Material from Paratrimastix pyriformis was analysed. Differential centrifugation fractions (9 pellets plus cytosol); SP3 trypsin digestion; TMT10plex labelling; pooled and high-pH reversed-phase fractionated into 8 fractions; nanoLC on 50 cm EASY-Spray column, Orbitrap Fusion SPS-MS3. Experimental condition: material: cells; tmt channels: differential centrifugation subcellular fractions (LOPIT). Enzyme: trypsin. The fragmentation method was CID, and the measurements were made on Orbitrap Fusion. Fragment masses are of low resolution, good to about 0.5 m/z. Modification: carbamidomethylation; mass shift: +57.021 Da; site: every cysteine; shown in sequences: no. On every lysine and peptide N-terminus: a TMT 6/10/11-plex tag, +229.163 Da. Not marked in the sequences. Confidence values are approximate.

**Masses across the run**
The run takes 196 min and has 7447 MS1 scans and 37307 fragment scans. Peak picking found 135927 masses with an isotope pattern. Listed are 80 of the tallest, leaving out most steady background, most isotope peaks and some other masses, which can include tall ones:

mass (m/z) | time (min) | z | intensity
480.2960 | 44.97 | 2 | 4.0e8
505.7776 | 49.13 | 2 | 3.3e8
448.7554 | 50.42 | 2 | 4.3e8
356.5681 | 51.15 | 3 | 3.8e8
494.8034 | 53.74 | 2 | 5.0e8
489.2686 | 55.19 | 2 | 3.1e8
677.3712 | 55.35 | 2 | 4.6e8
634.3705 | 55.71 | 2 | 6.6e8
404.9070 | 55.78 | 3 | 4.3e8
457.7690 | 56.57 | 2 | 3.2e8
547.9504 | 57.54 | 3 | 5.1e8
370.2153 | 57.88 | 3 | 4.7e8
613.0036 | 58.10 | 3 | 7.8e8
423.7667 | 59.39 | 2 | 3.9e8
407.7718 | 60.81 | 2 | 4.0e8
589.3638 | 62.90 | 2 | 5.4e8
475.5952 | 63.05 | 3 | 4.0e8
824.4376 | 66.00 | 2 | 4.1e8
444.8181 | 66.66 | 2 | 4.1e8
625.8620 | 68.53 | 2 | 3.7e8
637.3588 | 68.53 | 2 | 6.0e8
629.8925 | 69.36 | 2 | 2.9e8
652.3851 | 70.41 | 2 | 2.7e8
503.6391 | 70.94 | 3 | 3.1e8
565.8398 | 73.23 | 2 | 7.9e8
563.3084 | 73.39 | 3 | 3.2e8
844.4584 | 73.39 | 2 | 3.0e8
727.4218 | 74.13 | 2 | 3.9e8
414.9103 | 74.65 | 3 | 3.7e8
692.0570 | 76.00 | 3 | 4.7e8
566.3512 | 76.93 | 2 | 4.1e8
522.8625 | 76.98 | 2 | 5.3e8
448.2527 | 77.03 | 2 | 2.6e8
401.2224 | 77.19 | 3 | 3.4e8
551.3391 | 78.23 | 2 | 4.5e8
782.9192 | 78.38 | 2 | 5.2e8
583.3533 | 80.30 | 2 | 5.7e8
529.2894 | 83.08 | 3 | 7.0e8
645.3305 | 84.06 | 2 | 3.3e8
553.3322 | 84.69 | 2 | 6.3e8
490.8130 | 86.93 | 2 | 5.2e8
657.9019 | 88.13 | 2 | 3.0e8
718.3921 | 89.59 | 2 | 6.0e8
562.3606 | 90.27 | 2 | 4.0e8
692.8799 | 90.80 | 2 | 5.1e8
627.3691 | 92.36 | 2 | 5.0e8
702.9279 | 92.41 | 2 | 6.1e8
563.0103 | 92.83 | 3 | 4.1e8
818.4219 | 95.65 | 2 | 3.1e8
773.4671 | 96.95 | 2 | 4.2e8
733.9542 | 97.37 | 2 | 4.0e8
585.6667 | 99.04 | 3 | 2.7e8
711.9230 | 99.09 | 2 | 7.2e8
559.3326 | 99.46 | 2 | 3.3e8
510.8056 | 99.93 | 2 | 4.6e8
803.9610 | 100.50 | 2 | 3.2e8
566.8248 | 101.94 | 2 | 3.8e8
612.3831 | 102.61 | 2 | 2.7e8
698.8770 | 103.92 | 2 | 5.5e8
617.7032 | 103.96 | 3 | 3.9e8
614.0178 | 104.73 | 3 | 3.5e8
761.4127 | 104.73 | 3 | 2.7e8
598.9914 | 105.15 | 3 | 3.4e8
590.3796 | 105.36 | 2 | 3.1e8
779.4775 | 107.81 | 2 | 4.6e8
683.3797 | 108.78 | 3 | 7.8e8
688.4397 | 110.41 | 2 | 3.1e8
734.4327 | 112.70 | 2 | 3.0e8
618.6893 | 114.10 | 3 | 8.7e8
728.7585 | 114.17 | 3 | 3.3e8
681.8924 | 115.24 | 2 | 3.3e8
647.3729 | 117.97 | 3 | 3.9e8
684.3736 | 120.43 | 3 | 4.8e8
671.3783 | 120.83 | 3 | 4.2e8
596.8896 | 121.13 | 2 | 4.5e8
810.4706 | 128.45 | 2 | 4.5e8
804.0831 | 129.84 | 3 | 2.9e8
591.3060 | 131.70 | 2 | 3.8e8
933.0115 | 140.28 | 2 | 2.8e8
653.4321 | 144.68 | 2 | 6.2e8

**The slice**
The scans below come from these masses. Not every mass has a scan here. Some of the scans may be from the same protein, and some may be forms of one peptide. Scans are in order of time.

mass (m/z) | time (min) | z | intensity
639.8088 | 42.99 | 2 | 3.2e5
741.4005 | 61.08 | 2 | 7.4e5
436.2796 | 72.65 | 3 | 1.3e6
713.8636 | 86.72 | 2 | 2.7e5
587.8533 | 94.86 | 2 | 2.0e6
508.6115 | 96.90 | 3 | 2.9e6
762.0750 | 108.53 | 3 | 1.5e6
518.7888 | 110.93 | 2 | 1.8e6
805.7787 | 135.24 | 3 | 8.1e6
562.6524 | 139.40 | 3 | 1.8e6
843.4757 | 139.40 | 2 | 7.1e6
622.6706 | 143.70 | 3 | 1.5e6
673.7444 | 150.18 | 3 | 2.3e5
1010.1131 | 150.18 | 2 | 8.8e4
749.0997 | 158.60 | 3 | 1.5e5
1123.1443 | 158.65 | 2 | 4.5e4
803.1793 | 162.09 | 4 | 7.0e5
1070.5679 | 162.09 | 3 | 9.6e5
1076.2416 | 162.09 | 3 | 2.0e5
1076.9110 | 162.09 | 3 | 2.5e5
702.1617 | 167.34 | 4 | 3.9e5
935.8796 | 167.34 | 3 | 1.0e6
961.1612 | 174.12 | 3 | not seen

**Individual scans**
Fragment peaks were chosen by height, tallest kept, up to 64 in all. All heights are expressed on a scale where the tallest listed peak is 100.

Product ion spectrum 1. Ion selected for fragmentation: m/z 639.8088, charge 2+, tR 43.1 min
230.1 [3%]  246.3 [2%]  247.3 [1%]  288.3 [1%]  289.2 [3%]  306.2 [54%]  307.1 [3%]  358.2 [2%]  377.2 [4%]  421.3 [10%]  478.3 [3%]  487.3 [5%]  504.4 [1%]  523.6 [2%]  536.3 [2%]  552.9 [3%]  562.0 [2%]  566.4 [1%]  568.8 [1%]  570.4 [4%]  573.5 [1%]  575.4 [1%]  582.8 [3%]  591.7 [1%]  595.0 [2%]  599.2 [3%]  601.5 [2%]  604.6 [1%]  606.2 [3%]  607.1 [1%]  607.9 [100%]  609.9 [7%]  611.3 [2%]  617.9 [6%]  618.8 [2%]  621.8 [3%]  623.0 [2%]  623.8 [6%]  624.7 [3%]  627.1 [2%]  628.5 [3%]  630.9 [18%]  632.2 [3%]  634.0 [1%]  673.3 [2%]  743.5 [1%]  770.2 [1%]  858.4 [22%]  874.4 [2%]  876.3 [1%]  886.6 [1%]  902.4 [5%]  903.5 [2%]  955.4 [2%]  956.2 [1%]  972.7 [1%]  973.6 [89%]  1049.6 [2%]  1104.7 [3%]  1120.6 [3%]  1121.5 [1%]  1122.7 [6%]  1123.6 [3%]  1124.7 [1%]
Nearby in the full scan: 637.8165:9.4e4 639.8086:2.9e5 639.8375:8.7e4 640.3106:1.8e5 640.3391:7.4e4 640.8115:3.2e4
Peak assignments: 306.2 y2+; 421.3 y3+; 673.3 y5+; 902.4 y7+; 377.2 b1+; 478.3 b2+; 606.2 b3+; 858.4 b5+; 973.6 b6+; 1104.7 b7+; 289.2 y2-NH3+; 630.9 p-H2O++; 607.1 b3+ isotope; 903.5 y7+ isotope
Possible sequences:
* FTQHDDMR (firm)
Protein: 6-deoxyerythronolide-B synthase EryA1 (PAPYR_2110, A0ABQ8UUU9)

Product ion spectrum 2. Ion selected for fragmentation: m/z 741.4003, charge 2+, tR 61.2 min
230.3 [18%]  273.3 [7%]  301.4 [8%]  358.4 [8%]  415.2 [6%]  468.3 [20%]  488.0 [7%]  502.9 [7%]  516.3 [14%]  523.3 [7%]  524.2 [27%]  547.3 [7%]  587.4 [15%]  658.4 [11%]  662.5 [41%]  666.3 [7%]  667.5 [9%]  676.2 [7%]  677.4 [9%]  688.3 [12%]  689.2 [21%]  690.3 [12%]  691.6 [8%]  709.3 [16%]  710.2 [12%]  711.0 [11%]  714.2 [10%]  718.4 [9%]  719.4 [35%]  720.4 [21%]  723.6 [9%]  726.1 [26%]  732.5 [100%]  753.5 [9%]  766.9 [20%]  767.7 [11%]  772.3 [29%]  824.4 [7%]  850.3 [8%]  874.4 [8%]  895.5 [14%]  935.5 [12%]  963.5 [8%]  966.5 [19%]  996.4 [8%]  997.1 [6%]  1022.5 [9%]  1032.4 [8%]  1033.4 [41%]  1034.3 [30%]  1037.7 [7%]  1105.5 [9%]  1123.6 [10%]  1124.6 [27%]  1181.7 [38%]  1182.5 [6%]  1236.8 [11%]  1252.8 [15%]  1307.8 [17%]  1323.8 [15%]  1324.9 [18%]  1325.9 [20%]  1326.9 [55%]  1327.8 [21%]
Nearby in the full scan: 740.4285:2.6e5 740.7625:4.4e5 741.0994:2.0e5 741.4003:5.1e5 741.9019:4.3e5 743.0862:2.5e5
Peak assignments: 547.3 y5+; 824.4 y7+; 895.5 y8+; 966.5 y9+; 1124.6 y11+; 1181.7 y12+; 301.4 b1+; 358.4 b2+; 415.2 b3+; 516.3 b4+; 587.4 b5+; 658.4 b6+; 772.3 b7+; 935.5 b8+; 1022.5 b9+; 1123.6 b10+; 1236.8 b11+; 1307.8 b12+; 1105.5 b10-H2O+; 273.3 a1+; 732.5 p-H2O++; 1182.5 y12+ isotope
Possible sequences:
* AGGTAANYSTLAR (firm)
Protein: 6-deoxyerythronolide-B synthase EryA1 (PAPYR_2110, A0ABQ8UUU9)

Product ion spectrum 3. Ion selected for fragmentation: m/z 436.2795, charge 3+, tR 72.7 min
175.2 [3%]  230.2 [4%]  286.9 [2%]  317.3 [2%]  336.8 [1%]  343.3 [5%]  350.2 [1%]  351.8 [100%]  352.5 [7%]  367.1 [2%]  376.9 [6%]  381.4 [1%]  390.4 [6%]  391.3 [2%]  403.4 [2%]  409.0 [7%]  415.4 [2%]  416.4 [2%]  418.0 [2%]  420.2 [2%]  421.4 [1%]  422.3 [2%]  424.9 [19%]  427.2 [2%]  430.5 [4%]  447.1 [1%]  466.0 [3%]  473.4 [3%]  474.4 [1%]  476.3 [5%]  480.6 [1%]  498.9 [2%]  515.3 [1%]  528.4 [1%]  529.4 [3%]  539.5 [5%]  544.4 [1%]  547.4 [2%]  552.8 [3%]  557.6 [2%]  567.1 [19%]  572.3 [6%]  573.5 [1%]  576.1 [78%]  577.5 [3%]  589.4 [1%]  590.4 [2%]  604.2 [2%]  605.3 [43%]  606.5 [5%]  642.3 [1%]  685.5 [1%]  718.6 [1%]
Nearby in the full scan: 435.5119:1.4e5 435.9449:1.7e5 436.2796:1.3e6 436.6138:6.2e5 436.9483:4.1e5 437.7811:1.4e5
Peak assignments: 175.2 y1+; 351.8 y4++; 466.0 y6++; 476.3 b2+; 605.3 b3+; 567.1 b6++; 572.3 y3-NH3+; 430.5 p-H2O+++; 573.5 y3-NH3+ isotope; 606.5 b3+ isotope
Possible sequences:
* FVEIGKR (fair)
Protein: 6-deoxyerythronolide-B synthase EryA1 (PAPYR_2110, A0ABQ8UUU9), if the peptide is right

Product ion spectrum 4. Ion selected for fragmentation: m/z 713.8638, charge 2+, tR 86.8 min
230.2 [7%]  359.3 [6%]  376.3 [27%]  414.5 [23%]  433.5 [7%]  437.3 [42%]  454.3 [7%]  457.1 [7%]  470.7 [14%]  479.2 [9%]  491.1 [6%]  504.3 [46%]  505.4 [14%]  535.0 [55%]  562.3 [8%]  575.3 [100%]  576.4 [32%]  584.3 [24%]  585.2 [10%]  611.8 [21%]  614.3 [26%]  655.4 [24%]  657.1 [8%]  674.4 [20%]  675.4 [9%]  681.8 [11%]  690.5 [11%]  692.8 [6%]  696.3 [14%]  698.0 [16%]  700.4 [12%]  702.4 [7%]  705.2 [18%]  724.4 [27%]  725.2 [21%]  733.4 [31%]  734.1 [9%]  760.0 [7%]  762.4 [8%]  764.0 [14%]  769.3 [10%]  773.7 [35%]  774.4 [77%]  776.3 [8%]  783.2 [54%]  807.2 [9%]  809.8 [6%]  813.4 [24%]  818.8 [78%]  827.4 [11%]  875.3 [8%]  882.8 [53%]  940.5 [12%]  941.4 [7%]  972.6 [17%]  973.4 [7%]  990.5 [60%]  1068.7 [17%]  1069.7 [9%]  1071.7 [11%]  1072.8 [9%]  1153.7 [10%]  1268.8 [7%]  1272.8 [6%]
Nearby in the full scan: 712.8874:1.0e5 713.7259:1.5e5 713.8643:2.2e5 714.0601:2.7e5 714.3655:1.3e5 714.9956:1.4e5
Peak assignments: 437.3 y3+; 1068.7 y9+; 535.0 y9++; 359.3 b1+; 776.3 b5+; 875.3 b6+; 990.5 b7+; 1153.7 b8+; 972.6 b7-H2O+; 705.2 p-H2O++; 973.4 b7-H2O+ isotope; 1069.7 y9+ isotope
Possible sequences:
* ECGSLVDYVR (fair)
Protein: Radical SAM protein (PAPYR_2017, A0ABQ8USZ2), if the peptide is right

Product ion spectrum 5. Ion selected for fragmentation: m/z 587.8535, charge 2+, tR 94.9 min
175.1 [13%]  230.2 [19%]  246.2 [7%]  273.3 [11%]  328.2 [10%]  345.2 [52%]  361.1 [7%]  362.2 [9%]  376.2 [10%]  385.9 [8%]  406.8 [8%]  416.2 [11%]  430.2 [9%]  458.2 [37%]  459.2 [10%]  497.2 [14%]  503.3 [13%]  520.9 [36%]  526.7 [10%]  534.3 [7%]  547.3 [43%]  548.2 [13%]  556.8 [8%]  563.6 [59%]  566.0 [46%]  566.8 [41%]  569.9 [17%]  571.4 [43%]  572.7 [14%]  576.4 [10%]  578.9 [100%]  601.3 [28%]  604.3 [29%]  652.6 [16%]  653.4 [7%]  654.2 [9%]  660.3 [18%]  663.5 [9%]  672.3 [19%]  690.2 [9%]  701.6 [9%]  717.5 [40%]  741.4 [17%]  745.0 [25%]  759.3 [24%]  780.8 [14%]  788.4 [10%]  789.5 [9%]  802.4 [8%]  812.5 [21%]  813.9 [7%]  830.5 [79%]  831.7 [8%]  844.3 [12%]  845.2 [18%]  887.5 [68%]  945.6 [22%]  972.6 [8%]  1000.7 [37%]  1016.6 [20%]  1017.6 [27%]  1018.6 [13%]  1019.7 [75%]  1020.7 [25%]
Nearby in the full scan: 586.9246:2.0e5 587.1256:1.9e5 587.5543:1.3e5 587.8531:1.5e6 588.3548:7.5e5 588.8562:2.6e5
Peak assignments: 175.1 y1+; 416.2 y4+; 503.3 y5+; 604.3 y6+; 717.5 y7+; 830.5 y8+; 458.2 b2+; 571.4 b3+; 672.3 b4+; 759.3 b5+; 887.5 b7+; 1000.7 b8+; 741.4 b5-H2O+; 430.2 a2+; 802.4 a6+; 345.2 y3+ or b1+; 812.5 b6-H2O+ or y8-H2O+; 578.9 p-H2O++; 459.2 b2+ isotope; 831.7 y8+ isotope
Possible sequences:
* DLLTSAGLR (firm)
Protein: 6-deoxyerythronolide-B synthase EryA1 (PAPYR_2110, A0ABQ8UUU9)

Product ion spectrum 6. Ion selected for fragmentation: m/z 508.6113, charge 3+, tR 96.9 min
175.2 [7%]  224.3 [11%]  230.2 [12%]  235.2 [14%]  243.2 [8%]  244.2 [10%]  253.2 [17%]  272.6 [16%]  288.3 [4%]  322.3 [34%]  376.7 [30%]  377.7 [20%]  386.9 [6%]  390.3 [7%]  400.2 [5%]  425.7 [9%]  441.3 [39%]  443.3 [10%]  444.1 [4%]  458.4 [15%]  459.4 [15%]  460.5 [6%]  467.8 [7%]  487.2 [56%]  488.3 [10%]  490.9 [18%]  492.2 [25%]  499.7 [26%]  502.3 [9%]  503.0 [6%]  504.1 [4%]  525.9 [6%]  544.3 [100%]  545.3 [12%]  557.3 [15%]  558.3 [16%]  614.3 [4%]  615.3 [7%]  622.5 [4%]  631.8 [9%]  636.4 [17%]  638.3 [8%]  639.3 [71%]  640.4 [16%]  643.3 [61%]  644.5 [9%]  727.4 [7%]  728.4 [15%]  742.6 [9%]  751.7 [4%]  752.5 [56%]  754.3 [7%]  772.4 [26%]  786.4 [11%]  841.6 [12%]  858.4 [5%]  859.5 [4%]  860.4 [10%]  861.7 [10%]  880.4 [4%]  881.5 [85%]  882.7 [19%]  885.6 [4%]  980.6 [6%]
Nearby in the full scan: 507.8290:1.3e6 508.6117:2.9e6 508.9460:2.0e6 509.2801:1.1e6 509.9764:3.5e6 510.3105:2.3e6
Peak assignments: 253.2 y2+; 390.3 y3+; 487.2 y4+; 244.2 y4++; 544.3 y5+; 272.6 y5++; 643.3 y6+; 322.3 y6++; 772.4 y7+; 386.9 y7++; 885.6 y8+; 443.3 y8++; 492.2 b2+; 639.3 b3+; 752.5 b4+; 881.5 b5+; 441.3 b5++; 980.6 b6+; 490.9 b6++; 636.4 b9++; 557.3 y10-H2O++; 488.3 y4+ isotope; 545.3 y5+ isotope; 640.4 b3+ isotope; 644.5 y6+ isotope
Possible sequences:
* YVFLEVGPHPH (firm)
Protein: 6-deoxyerythronolide-B synthase EryA1 (PAPYR_2110, A0ABQ8UUU9)

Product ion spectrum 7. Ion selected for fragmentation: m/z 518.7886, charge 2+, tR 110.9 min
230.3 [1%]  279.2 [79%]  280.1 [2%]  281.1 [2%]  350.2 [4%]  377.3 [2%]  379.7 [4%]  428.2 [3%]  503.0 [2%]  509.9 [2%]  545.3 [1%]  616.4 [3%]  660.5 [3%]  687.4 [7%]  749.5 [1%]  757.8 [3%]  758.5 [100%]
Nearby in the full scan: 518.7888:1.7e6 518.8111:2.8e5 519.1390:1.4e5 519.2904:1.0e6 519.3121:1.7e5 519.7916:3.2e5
Peak assignments: 279.2 y2+; 350.2 y3+; 616.4 b4+; 687.4 b5+; 758.5 b6+; 509.9 p-H2O++
Possible sequences:
* AMLAAAPY (firm)
Protein: 6-deoxyerythronolide-B synthase EryA1 (PAPYR_2110, A0ABQ8UUU9)

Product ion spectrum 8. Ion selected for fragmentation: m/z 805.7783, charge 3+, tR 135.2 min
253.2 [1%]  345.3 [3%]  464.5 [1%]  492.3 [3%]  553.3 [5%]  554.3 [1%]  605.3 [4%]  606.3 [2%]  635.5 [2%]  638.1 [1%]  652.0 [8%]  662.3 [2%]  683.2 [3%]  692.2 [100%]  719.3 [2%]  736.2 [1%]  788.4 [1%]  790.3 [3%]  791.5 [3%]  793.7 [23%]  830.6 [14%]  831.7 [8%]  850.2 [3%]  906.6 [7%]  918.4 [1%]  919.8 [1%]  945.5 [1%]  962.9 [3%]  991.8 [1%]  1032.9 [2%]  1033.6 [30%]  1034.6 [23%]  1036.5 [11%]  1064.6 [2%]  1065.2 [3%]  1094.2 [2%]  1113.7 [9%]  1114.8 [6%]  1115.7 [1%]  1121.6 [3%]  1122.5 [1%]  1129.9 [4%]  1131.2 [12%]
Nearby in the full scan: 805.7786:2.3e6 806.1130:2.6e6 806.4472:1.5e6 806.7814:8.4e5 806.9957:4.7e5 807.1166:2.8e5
Peak assignments: 830.6 y8+; 945.5 y9+; 1113.7 y11+; 692.2 y13++; 962.9 y19++; 492.3 b2+; 605.3 b3+; 662.3 b4+; 790.3 b6+; 1033.6 b8+; 652.0 b10++; 793.7 b13++; 850.2 b14++; 1036.5 y20++ or b18++; 606.3 b3+ isotope; 831.7 y8+ isotope; 1034.6 b8+ isotope; 1114.8 y11+ isotope
Possible sequences:
* DFIGGAQDLRPADLLTSAGLR (firm)
Protein: 6-deoxyerythronolide-B synthase EryA1 (PAPYR_2110, A0ABQ8UUU9)

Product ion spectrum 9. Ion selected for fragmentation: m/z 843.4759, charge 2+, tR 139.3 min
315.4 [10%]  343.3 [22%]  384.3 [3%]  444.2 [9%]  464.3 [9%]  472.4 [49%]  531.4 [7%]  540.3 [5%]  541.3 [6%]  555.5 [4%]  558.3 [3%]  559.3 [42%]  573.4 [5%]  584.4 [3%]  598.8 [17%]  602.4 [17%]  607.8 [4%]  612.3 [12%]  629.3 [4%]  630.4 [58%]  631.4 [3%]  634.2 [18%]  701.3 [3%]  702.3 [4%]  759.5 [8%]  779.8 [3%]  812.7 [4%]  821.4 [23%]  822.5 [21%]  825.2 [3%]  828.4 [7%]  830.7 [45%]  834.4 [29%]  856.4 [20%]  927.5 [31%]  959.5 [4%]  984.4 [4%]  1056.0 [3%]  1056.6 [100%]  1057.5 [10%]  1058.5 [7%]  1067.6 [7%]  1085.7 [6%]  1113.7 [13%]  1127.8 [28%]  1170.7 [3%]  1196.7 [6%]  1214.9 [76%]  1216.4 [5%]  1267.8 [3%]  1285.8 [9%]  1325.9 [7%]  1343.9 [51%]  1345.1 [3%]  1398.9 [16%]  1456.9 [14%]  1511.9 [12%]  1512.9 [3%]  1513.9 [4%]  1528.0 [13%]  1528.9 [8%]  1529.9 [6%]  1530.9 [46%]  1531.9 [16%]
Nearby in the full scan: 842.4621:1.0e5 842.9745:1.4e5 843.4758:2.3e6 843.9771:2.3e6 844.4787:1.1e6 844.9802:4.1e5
Peak assignments: 573.4 y5+; 759.5 y6+; 830.7 y7+; 959.5 y8+; 1056.6 y9+; 1127.8 y10+; 1214.9 y11+; 1343.9 y12+; 343.3 b1+; 559.3 b3+; 630.4 b4+; 856.4 b6+; 927.5 b7+; 1113.7 b8+; 1285.8 b10+; 1398.9 b11+; 1511.9 b12+; 384.3 y3-NH3+; 812.7 y7-H2O+; 1325.9 y12-H2O+; 541.3 b3-H2O+; 612.3 b4-H2O+; 1267.8 b10-H2O+; 315.4 a1+; 444.2 a2+; 531.4 a3+; 602.4 a4+; 1085.7 a8+; 472.4 y4+ or b2+; 834.4 p-H2O++; 631.4 b4+ isotope; 1057.5 y9+ isotope; 1345.1 y12+ isotope; 1512.9 b12+ isotope
Possible sequences:
* LESAPEAWTALLR (firm)
Protein: 6-deoxyerythronolide-B synthase EryA1 (PAPYR_2110, A0ABQ8UUU9)

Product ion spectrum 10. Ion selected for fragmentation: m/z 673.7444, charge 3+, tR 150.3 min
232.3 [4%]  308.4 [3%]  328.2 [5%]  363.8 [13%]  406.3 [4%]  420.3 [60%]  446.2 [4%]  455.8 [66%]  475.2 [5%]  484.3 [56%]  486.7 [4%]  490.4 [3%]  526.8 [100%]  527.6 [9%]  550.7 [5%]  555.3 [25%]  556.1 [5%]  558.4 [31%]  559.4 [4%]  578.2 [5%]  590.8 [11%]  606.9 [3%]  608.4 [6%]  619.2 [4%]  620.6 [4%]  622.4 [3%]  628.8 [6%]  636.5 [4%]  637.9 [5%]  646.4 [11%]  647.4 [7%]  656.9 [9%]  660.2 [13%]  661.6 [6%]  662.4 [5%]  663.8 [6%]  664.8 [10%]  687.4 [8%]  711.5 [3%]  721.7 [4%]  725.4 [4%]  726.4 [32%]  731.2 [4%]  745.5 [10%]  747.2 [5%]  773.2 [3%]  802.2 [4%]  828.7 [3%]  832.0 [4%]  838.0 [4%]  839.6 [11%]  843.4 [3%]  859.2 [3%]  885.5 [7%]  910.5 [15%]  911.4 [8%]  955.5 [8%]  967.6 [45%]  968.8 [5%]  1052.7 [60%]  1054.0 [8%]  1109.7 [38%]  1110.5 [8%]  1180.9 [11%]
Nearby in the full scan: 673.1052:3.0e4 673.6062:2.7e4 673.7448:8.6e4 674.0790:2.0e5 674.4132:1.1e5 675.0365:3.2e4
Peak assignments: 446.2 y4+; 646.4 y6+; 745.5 y7+; 1052.7 y10+; 526.8 y10++; 1109.7 y11+; 555.3 y11++; 1180.9 y12+; 590.8 y12++; 558.4 b4+; 726.4 b6+; 363.8 b6++; 839.6 b7+; 420.3 b7++; 910.5 b8+; 455.8 b8++; 967.6 b9+; 484.3 b9++; 637.9 b12++; 687.4 b13++; 838.0 b16++; 885.5 b17-H2O++; 911.4 b8+ isotope; 1110.5 y11+ isotope
Possible sequences:
* GSALPALAGPPLVSLTLGR (firm)
Protein: 6-deoxyerythronolide-B synthase EryA1 (PAPYR_2110, A0ABQ8UUU9)

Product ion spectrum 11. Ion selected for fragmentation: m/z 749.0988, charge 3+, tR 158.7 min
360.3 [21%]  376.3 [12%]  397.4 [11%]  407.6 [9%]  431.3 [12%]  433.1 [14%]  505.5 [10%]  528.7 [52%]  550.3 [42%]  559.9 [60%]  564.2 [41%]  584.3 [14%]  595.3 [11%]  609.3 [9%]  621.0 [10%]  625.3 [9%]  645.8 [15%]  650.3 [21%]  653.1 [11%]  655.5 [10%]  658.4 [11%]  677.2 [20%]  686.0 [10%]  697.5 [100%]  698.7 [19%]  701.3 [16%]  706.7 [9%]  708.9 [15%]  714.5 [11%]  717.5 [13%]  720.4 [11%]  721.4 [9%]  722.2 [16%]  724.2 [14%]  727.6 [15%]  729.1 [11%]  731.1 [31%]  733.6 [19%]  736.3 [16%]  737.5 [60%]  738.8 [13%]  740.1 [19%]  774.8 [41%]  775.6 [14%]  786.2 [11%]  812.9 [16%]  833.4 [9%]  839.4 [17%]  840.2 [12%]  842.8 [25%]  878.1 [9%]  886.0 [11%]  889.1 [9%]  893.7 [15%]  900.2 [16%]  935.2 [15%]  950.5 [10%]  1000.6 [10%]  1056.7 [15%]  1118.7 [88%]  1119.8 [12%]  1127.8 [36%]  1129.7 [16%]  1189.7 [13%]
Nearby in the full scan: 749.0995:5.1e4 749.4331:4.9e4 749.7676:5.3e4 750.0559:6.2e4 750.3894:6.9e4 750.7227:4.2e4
Peak assignments: 550.3 y4+; 950.5 y8+; 1118.7 y10+; 559.9 y10++; 1189.7 y11+; 595.3 y11++; 677.2 y12++; 774.8 y14++; 584.3 b4+; 697.5 b5+; 893.7 b7+; 1056.7 b8+; 1127.8 b9+; 564.2 b9++; 698.7 b5+ isotope; 1119.8 y10+ isotope
Possible sequences:
* TPVGIPVYAPADLTAYVLR (firm)
Protein: 6-deoxyerythronolide-B synthase EryA1 (PAPYR_2110, A0ABQ8UUU9)

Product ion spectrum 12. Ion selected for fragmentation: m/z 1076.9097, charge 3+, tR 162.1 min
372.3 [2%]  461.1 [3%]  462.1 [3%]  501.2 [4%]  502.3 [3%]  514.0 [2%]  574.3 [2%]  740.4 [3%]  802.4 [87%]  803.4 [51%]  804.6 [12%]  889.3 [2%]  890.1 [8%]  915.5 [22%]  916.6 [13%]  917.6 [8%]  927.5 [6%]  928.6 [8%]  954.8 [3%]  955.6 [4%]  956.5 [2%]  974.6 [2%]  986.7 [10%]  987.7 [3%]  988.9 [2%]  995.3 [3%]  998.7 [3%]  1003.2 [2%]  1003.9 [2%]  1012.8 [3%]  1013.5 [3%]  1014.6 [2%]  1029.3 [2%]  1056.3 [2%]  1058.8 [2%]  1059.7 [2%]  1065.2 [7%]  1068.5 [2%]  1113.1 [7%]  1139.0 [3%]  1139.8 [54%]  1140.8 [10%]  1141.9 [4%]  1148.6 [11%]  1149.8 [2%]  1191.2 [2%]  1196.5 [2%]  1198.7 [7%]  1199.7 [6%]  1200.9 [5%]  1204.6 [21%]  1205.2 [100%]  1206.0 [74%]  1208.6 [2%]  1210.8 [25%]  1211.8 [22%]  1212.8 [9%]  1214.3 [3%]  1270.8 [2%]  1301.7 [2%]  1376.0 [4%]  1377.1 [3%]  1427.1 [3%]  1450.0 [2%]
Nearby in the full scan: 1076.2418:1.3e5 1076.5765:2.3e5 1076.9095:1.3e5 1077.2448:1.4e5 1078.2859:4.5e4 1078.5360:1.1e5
Peak assignments: 574.3 y5+; 802.4 y7+; 915.5 y8+; 986.7 y9+; 1301.7 y12+; 372.3 b2+; 740.4 b6+; 955.6 b8+; 1139.8 b10+; 1210.8 b11+; 1450.0 b14+; 803.4 y7+ isotope; 916.6 y8+ isotope; 956.5 b8+ isotope; 987.7 y9+ isotope; 1140.8 b10+ isotope; 1211.8 b11+ isotope
Possible sequences:
* AAEPAASQALAPAASQIM[+15.9949]DISALPMLTQGR isolated at M+3 (good)
Protein: 6-deoxyerythronolide-B synthase EryA1 (PAPYR_2110, A0ABQ8UUU9)

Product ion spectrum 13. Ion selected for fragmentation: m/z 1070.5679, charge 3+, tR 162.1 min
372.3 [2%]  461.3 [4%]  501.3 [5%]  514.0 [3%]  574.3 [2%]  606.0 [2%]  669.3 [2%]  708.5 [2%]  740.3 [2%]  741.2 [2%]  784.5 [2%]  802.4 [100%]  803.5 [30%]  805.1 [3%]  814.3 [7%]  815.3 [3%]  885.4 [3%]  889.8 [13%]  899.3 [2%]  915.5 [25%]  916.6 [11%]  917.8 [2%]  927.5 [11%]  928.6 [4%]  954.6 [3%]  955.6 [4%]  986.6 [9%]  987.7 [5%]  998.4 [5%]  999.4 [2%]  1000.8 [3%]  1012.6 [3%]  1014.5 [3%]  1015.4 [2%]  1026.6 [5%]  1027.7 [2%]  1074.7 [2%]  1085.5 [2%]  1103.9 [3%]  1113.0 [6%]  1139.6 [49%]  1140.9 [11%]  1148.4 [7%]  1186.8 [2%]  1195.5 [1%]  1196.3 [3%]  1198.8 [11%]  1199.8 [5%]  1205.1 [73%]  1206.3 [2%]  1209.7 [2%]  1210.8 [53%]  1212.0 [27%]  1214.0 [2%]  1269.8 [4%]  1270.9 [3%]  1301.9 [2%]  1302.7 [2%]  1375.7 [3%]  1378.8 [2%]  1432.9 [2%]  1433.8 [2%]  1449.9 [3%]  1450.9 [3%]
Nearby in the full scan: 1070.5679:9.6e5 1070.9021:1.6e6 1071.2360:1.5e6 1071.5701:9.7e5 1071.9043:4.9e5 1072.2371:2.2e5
Peak assignments: 461.3 y4+; 802.4 y7+; 915.5 y8+; 986.6 y9+; 1000.8 y19++; 372.3 b2+; 501.3 b3+; 955.6 b8+; 1026.6 b9+; 1139.6 b10+; 1210.8 b11+; 1378.8 b13+; 1449.9 b14+; 889.8 b17++; 1012.6 b19++; 1205.1 b23++; 784.5 y7-H2O+; 927.5 a8+; 803.5 y7+ isotope; 987.7 y9+ isotope; 1027.7 b9+ isotope; 1212.0 b11+ isotope; 1450.9 b14+ isotope
Possible sequences:
* AAEPAASQALAPAASQIMDISALPMLTQGR (firm)
Protein: 6-deoxyerythronolide-B synthase EryA1 (PAPYR_2110, A0ABQ8UUU9)

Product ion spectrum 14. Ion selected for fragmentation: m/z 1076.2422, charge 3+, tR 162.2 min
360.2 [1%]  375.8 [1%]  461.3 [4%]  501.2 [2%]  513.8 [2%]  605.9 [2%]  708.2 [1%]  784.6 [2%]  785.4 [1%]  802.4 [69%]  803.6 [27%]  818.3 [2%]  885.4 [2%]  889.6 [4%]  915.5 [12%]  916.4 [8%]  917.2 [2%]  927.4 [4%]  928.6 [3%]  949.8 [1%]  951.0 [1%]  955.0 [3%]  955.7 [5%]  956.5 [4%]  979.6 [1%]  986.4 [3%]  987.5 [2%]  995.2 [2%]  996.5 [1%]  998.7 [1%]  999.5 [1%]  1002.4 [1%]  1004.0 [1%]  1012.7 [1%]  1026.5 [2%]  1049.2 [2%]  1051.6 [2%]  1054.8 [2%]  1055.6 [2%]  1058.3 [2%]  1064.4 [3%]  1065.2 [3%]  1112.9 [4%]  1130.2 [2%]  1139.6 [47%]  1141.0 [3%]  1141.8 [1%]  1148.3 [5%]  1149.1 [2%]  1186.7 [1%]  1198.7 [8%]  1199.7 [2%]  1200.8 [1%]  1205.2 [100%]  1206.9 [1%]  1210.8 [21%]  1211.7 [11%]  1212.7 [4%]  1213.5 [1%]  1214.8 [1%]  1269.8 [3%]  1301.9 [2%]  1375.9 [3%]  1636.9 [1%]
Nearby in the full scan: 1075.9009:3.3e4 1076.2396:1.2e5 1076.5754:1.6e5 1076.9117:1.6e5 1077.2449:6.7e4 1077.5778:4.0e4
Peak assignments: 461.3 y4+; 802.4 y7+; 915.5 y8+; 986.4 y9+; 1301.9 y12+; 501.2 b3+; 955.7 b8+; 1139.6 b10+; 1210.8 b11+; 1055.6 y10-H2O+; 803.6 y7+ isotope; 916.4 y8+ isotope; 956.5 b8+ isotope; 987.5 y9+ isotope; 1211.7 b11+ isotope
Possible sequences:
* AAEPAASQALAPAASQIM[+15.9949]DISALPMLTQGR isolated at M+1 (good)
Protein: 6-deoxyerythronolide-B synthase EryA1 (PAPYR_2110, A0ABQ8UUU9)

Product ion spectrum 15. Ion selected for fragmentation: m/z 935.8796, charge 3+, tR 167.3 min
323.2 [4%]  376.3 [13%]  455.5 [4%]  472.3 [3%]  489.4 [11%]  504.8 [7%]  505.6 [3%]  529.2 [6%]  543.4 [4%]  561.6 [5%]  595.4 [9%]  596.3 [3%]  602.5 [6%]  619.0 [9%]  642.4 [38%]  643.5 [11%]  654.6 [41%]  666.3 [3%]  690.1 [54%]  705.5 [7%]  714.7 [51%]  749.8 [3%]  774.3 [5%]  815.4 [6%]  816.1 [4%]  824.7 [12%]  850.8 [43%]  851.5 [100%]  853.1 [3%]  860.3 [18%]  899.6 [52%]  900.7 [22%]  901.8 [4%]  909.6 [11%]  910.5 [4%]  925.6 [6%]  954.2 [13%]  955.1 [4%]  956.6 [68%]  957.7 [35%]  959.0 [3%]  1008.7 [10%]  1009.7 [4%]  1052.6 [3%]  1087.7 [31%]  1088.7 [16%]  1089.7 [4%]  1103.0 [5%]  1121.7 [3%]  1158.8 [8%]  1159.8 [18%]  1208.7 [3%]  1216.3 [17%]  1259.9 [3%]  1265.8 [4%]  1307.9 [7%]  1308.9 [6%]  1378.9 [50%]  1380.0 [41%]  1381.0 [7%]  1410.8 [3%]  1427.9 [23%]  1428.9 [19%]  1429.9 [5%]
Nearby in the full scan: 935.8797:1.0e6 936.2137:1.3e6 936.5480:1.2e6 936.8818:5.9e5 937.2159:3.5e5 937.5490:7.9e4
Peak assignments: 376.3 y1+; 489.4 y2+; 602.5 y3+; 899.6 y6+; 956.6 y7+; 1087.7 y8+; 1158.8 y9+; 1427.9 y12+; 714.7 y12++; 543.4 b3+; 642.4 b4+; 909.6 b7+; 1008.7 b8+; 1121.7 b9+; 619.0 b10++; 1307.9 b11+; 654.6 b11++; 1378.9 b12+; 690.1 b12++; 824.7 b15++; 860.3 b16++; 925.6 b17++; 954.2 b18++; 472.3 y2-NH3+; 1410.8 y12-NH3+; 705.5 y12-H2O++; 643.5 b4+ isotope; 900.7 y6+ isotope; 910.5 b7+ isotope; 957.7 y7+ isotope; 1009.7 b8+ isotope; 1088.7 y8+ isotope; 1308.9 b11+ isotope; 1380.0 b12+ isotope; 1428.9 y12+ isotope
Possible sequences:
* AELVPGLVLDAAPATAMGPEAILK (firm)
Protein: 6-deoxyerythronolide-B synthase EryA1 (PAPYR_2110, A0ABQ8UUU9)

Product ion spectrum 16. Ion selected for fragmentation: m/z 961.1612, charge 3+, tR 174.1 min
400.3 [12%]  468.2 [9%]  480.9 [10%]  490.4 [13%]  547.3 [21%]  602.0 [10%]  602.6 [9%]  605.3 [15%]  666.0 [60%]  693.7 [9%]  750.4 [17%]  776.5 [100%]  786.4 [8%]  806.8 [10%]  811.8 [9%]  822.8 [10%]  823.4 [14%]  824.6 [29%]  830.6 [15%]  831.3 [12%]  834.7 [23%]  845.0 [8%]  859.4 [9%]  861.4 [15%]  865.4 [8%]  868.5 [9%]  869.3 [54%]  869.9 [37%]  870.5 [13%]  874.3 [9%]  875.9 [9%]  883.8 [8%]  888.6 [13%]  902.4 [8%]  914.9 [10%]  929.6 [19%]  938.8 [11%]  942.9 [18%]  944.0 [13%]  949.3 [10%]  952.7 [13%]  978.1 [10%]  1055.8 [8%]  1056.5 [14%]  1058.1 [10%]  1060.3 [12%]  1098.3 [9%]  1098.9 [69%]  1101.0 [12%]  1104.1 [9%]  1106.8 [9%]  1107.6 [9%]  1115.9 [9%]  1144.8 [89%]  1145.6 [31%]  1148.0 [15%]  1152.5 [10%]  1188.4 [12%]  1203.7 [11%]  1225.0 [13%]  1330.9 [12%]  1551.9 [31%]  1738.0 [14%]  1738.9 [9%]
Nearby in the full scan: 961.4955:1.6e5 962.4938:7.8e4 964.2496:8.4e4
Peak assignments: 490.4 y3+; 750.4 y5+; 480.9 y7++; 1144.8 y9+; 1330.9 y10+; 666.0 y10++; 1056.5 b7+; 1203.7 b8+; 1551.9 b11+; 776.5 b11++; 1738.0 b12+; 869.3 b12++; 952.7 b14-H2O++; 602.6 b3+ or b8++; 1145.6 y9+ isotope; 1738.9 b12+ isotope
Possible sequences:
* QEDAYGYFSNFWPSPIFLGGK (good)
Protein: 6-deoxyerythronolide-B synthase EryA1 (PAPYR_2110, A0ABQ8UUU9)

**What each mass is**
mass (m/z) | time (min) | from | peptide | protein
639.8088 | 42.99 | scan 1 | FTQHDDMR | 6-deoxyerythronolide-B synthase EryA1 (A0ABQ8UUU9)
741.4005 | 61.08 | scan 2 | AGGTAANYSTLAR | 6-deoxyerythronolide-B synthase EryA1 (A0ABQ8UUU9)
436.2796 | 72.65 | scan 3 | FVEIGKR (uncertain) | 6-deoxyerythronolide-B synthase EryA1 (A0ABQ8UUU9), if the peptide is right
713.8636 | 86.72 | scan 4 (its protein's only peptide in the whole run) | ECGSLVDYVR (uncertain) | Radical SAM protein (A0ABQ8USZ2), if the peptide is right (rests on one peptide)
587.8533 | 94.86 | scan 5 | DLLTSAGLR | 6-deoxyerythronolide-B synthase EryA1 (A0ABQ8UUU9)
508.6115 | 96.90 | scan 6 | YVFLEVGPHPH | 6-deoxyerythronolide-B synthase EryA1 (A0ABQ8UUU9)
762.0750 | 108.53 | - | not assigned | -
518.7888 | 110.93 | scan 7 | AMLAAAPY | 6-deoxyerythronolide-B synthase EryA1 (A0ABQ8UUU9)
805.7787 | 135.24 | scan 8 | DFIGGAQDLRPADLLTSAGLR | 6-deoxyerythronolide-B synthase EryA1 (A0ABQ8UUU9)
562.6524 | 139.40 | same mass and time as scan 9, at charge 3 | LESAPEAWTALLR | 6-deoxyerythronolide-B synthase EryA1 (A0ABQ8UUU9)
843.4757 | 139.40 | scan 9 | LESAPEAWTALLR | 6-deoxyerythronolide-B synthase EryA1 (A0ABQ8UUU9)
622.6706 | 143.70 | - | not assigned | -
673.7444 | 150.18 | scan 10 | GSALPALAGPPLVSLTLGR | 6-deoxyerythronolide-B synthase EryA1 (A0ABQ8UUU9)
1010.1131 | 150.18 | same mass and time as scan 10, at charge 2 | GSALPALAGPPLVSLTLGR | 6-deoxyerythronolide-B synthase EryA1 (A0ABQ8UUU9)
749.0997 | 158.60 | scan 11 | TPVGIPVYAPADLTAYVLR | 6-deoxyerythronolide-B synthase EryA1 (A0ABQ8UUU9)
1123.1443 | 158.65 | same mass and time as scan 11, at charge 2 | TPVGIPVYAPADLTAYVLR | 6-deoxyerythronolide-B synthase EryA1 (A0ABQ8UUU9)
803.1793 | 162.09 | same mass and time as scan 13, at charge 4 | AAEPAASQALAPAASQIMDISALPMLTQGR | 6-deoxyerythronolide-B synthase EryA1 (A0ABQ8UUU9)
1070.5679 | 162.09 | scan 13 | AAEPAASQALAPAASQIMDISALPMLTQGR | 6-deoxyerythronolide-B synthase EryA1 (A0ABQ8UUU9)
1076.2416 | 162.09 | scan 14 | AAEPAASQALAPAASQIM[+15.9949]DISALPMLTQGR isolated at M+1 | 6-deoxyerythronolide-B synthase EryA1 (A0ABQ8UUU9)
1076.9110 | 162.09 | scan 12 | AAEPAASQALAPAASQIM[+15.9949]DISALPMLTQGR isolated at M+3 | 6-deoxyerythronolide-B synthase EryA1 (A0ABQ8UUU9)
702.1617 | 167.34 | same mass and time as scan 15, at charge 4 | AELVPGLVLDAAPATAMGPEAILK | 6-deoxyerythronolide-B synthase EryA1 (A0ABQ8UUU9)
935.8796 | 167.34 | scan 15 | AELVPGLVLDAAPATAMGPEAILK | 6-deoxyerythronolide-B synthase EryA1 (A0ABQ8UUU9)
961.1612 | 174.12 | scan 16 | QEDAYGYFSNFWPSPIFLGGK | 6-deoxyerythronolide-B synthase EryA1 (A0ABQ8UUU9)

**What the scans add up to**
- Scans 1, 2, 5, 6, 7, 8, 9, 10, 11, 12, 13, 14, 15 and 16: 12 peptides of 6-deoxyerythronolide-B synthase EryA1 (PAPYR_2110, A0ABQ8UUU9). These scans cover residues 2894-2914, 3273-3283, 3372-3401, 4231-4238, 4831-4843, 5015-5038, 5089-5101, 5436-5454, 5489-5507, 6076-6096 and 6158-6165 of its 6229 residues. Scan 3 may belong here too.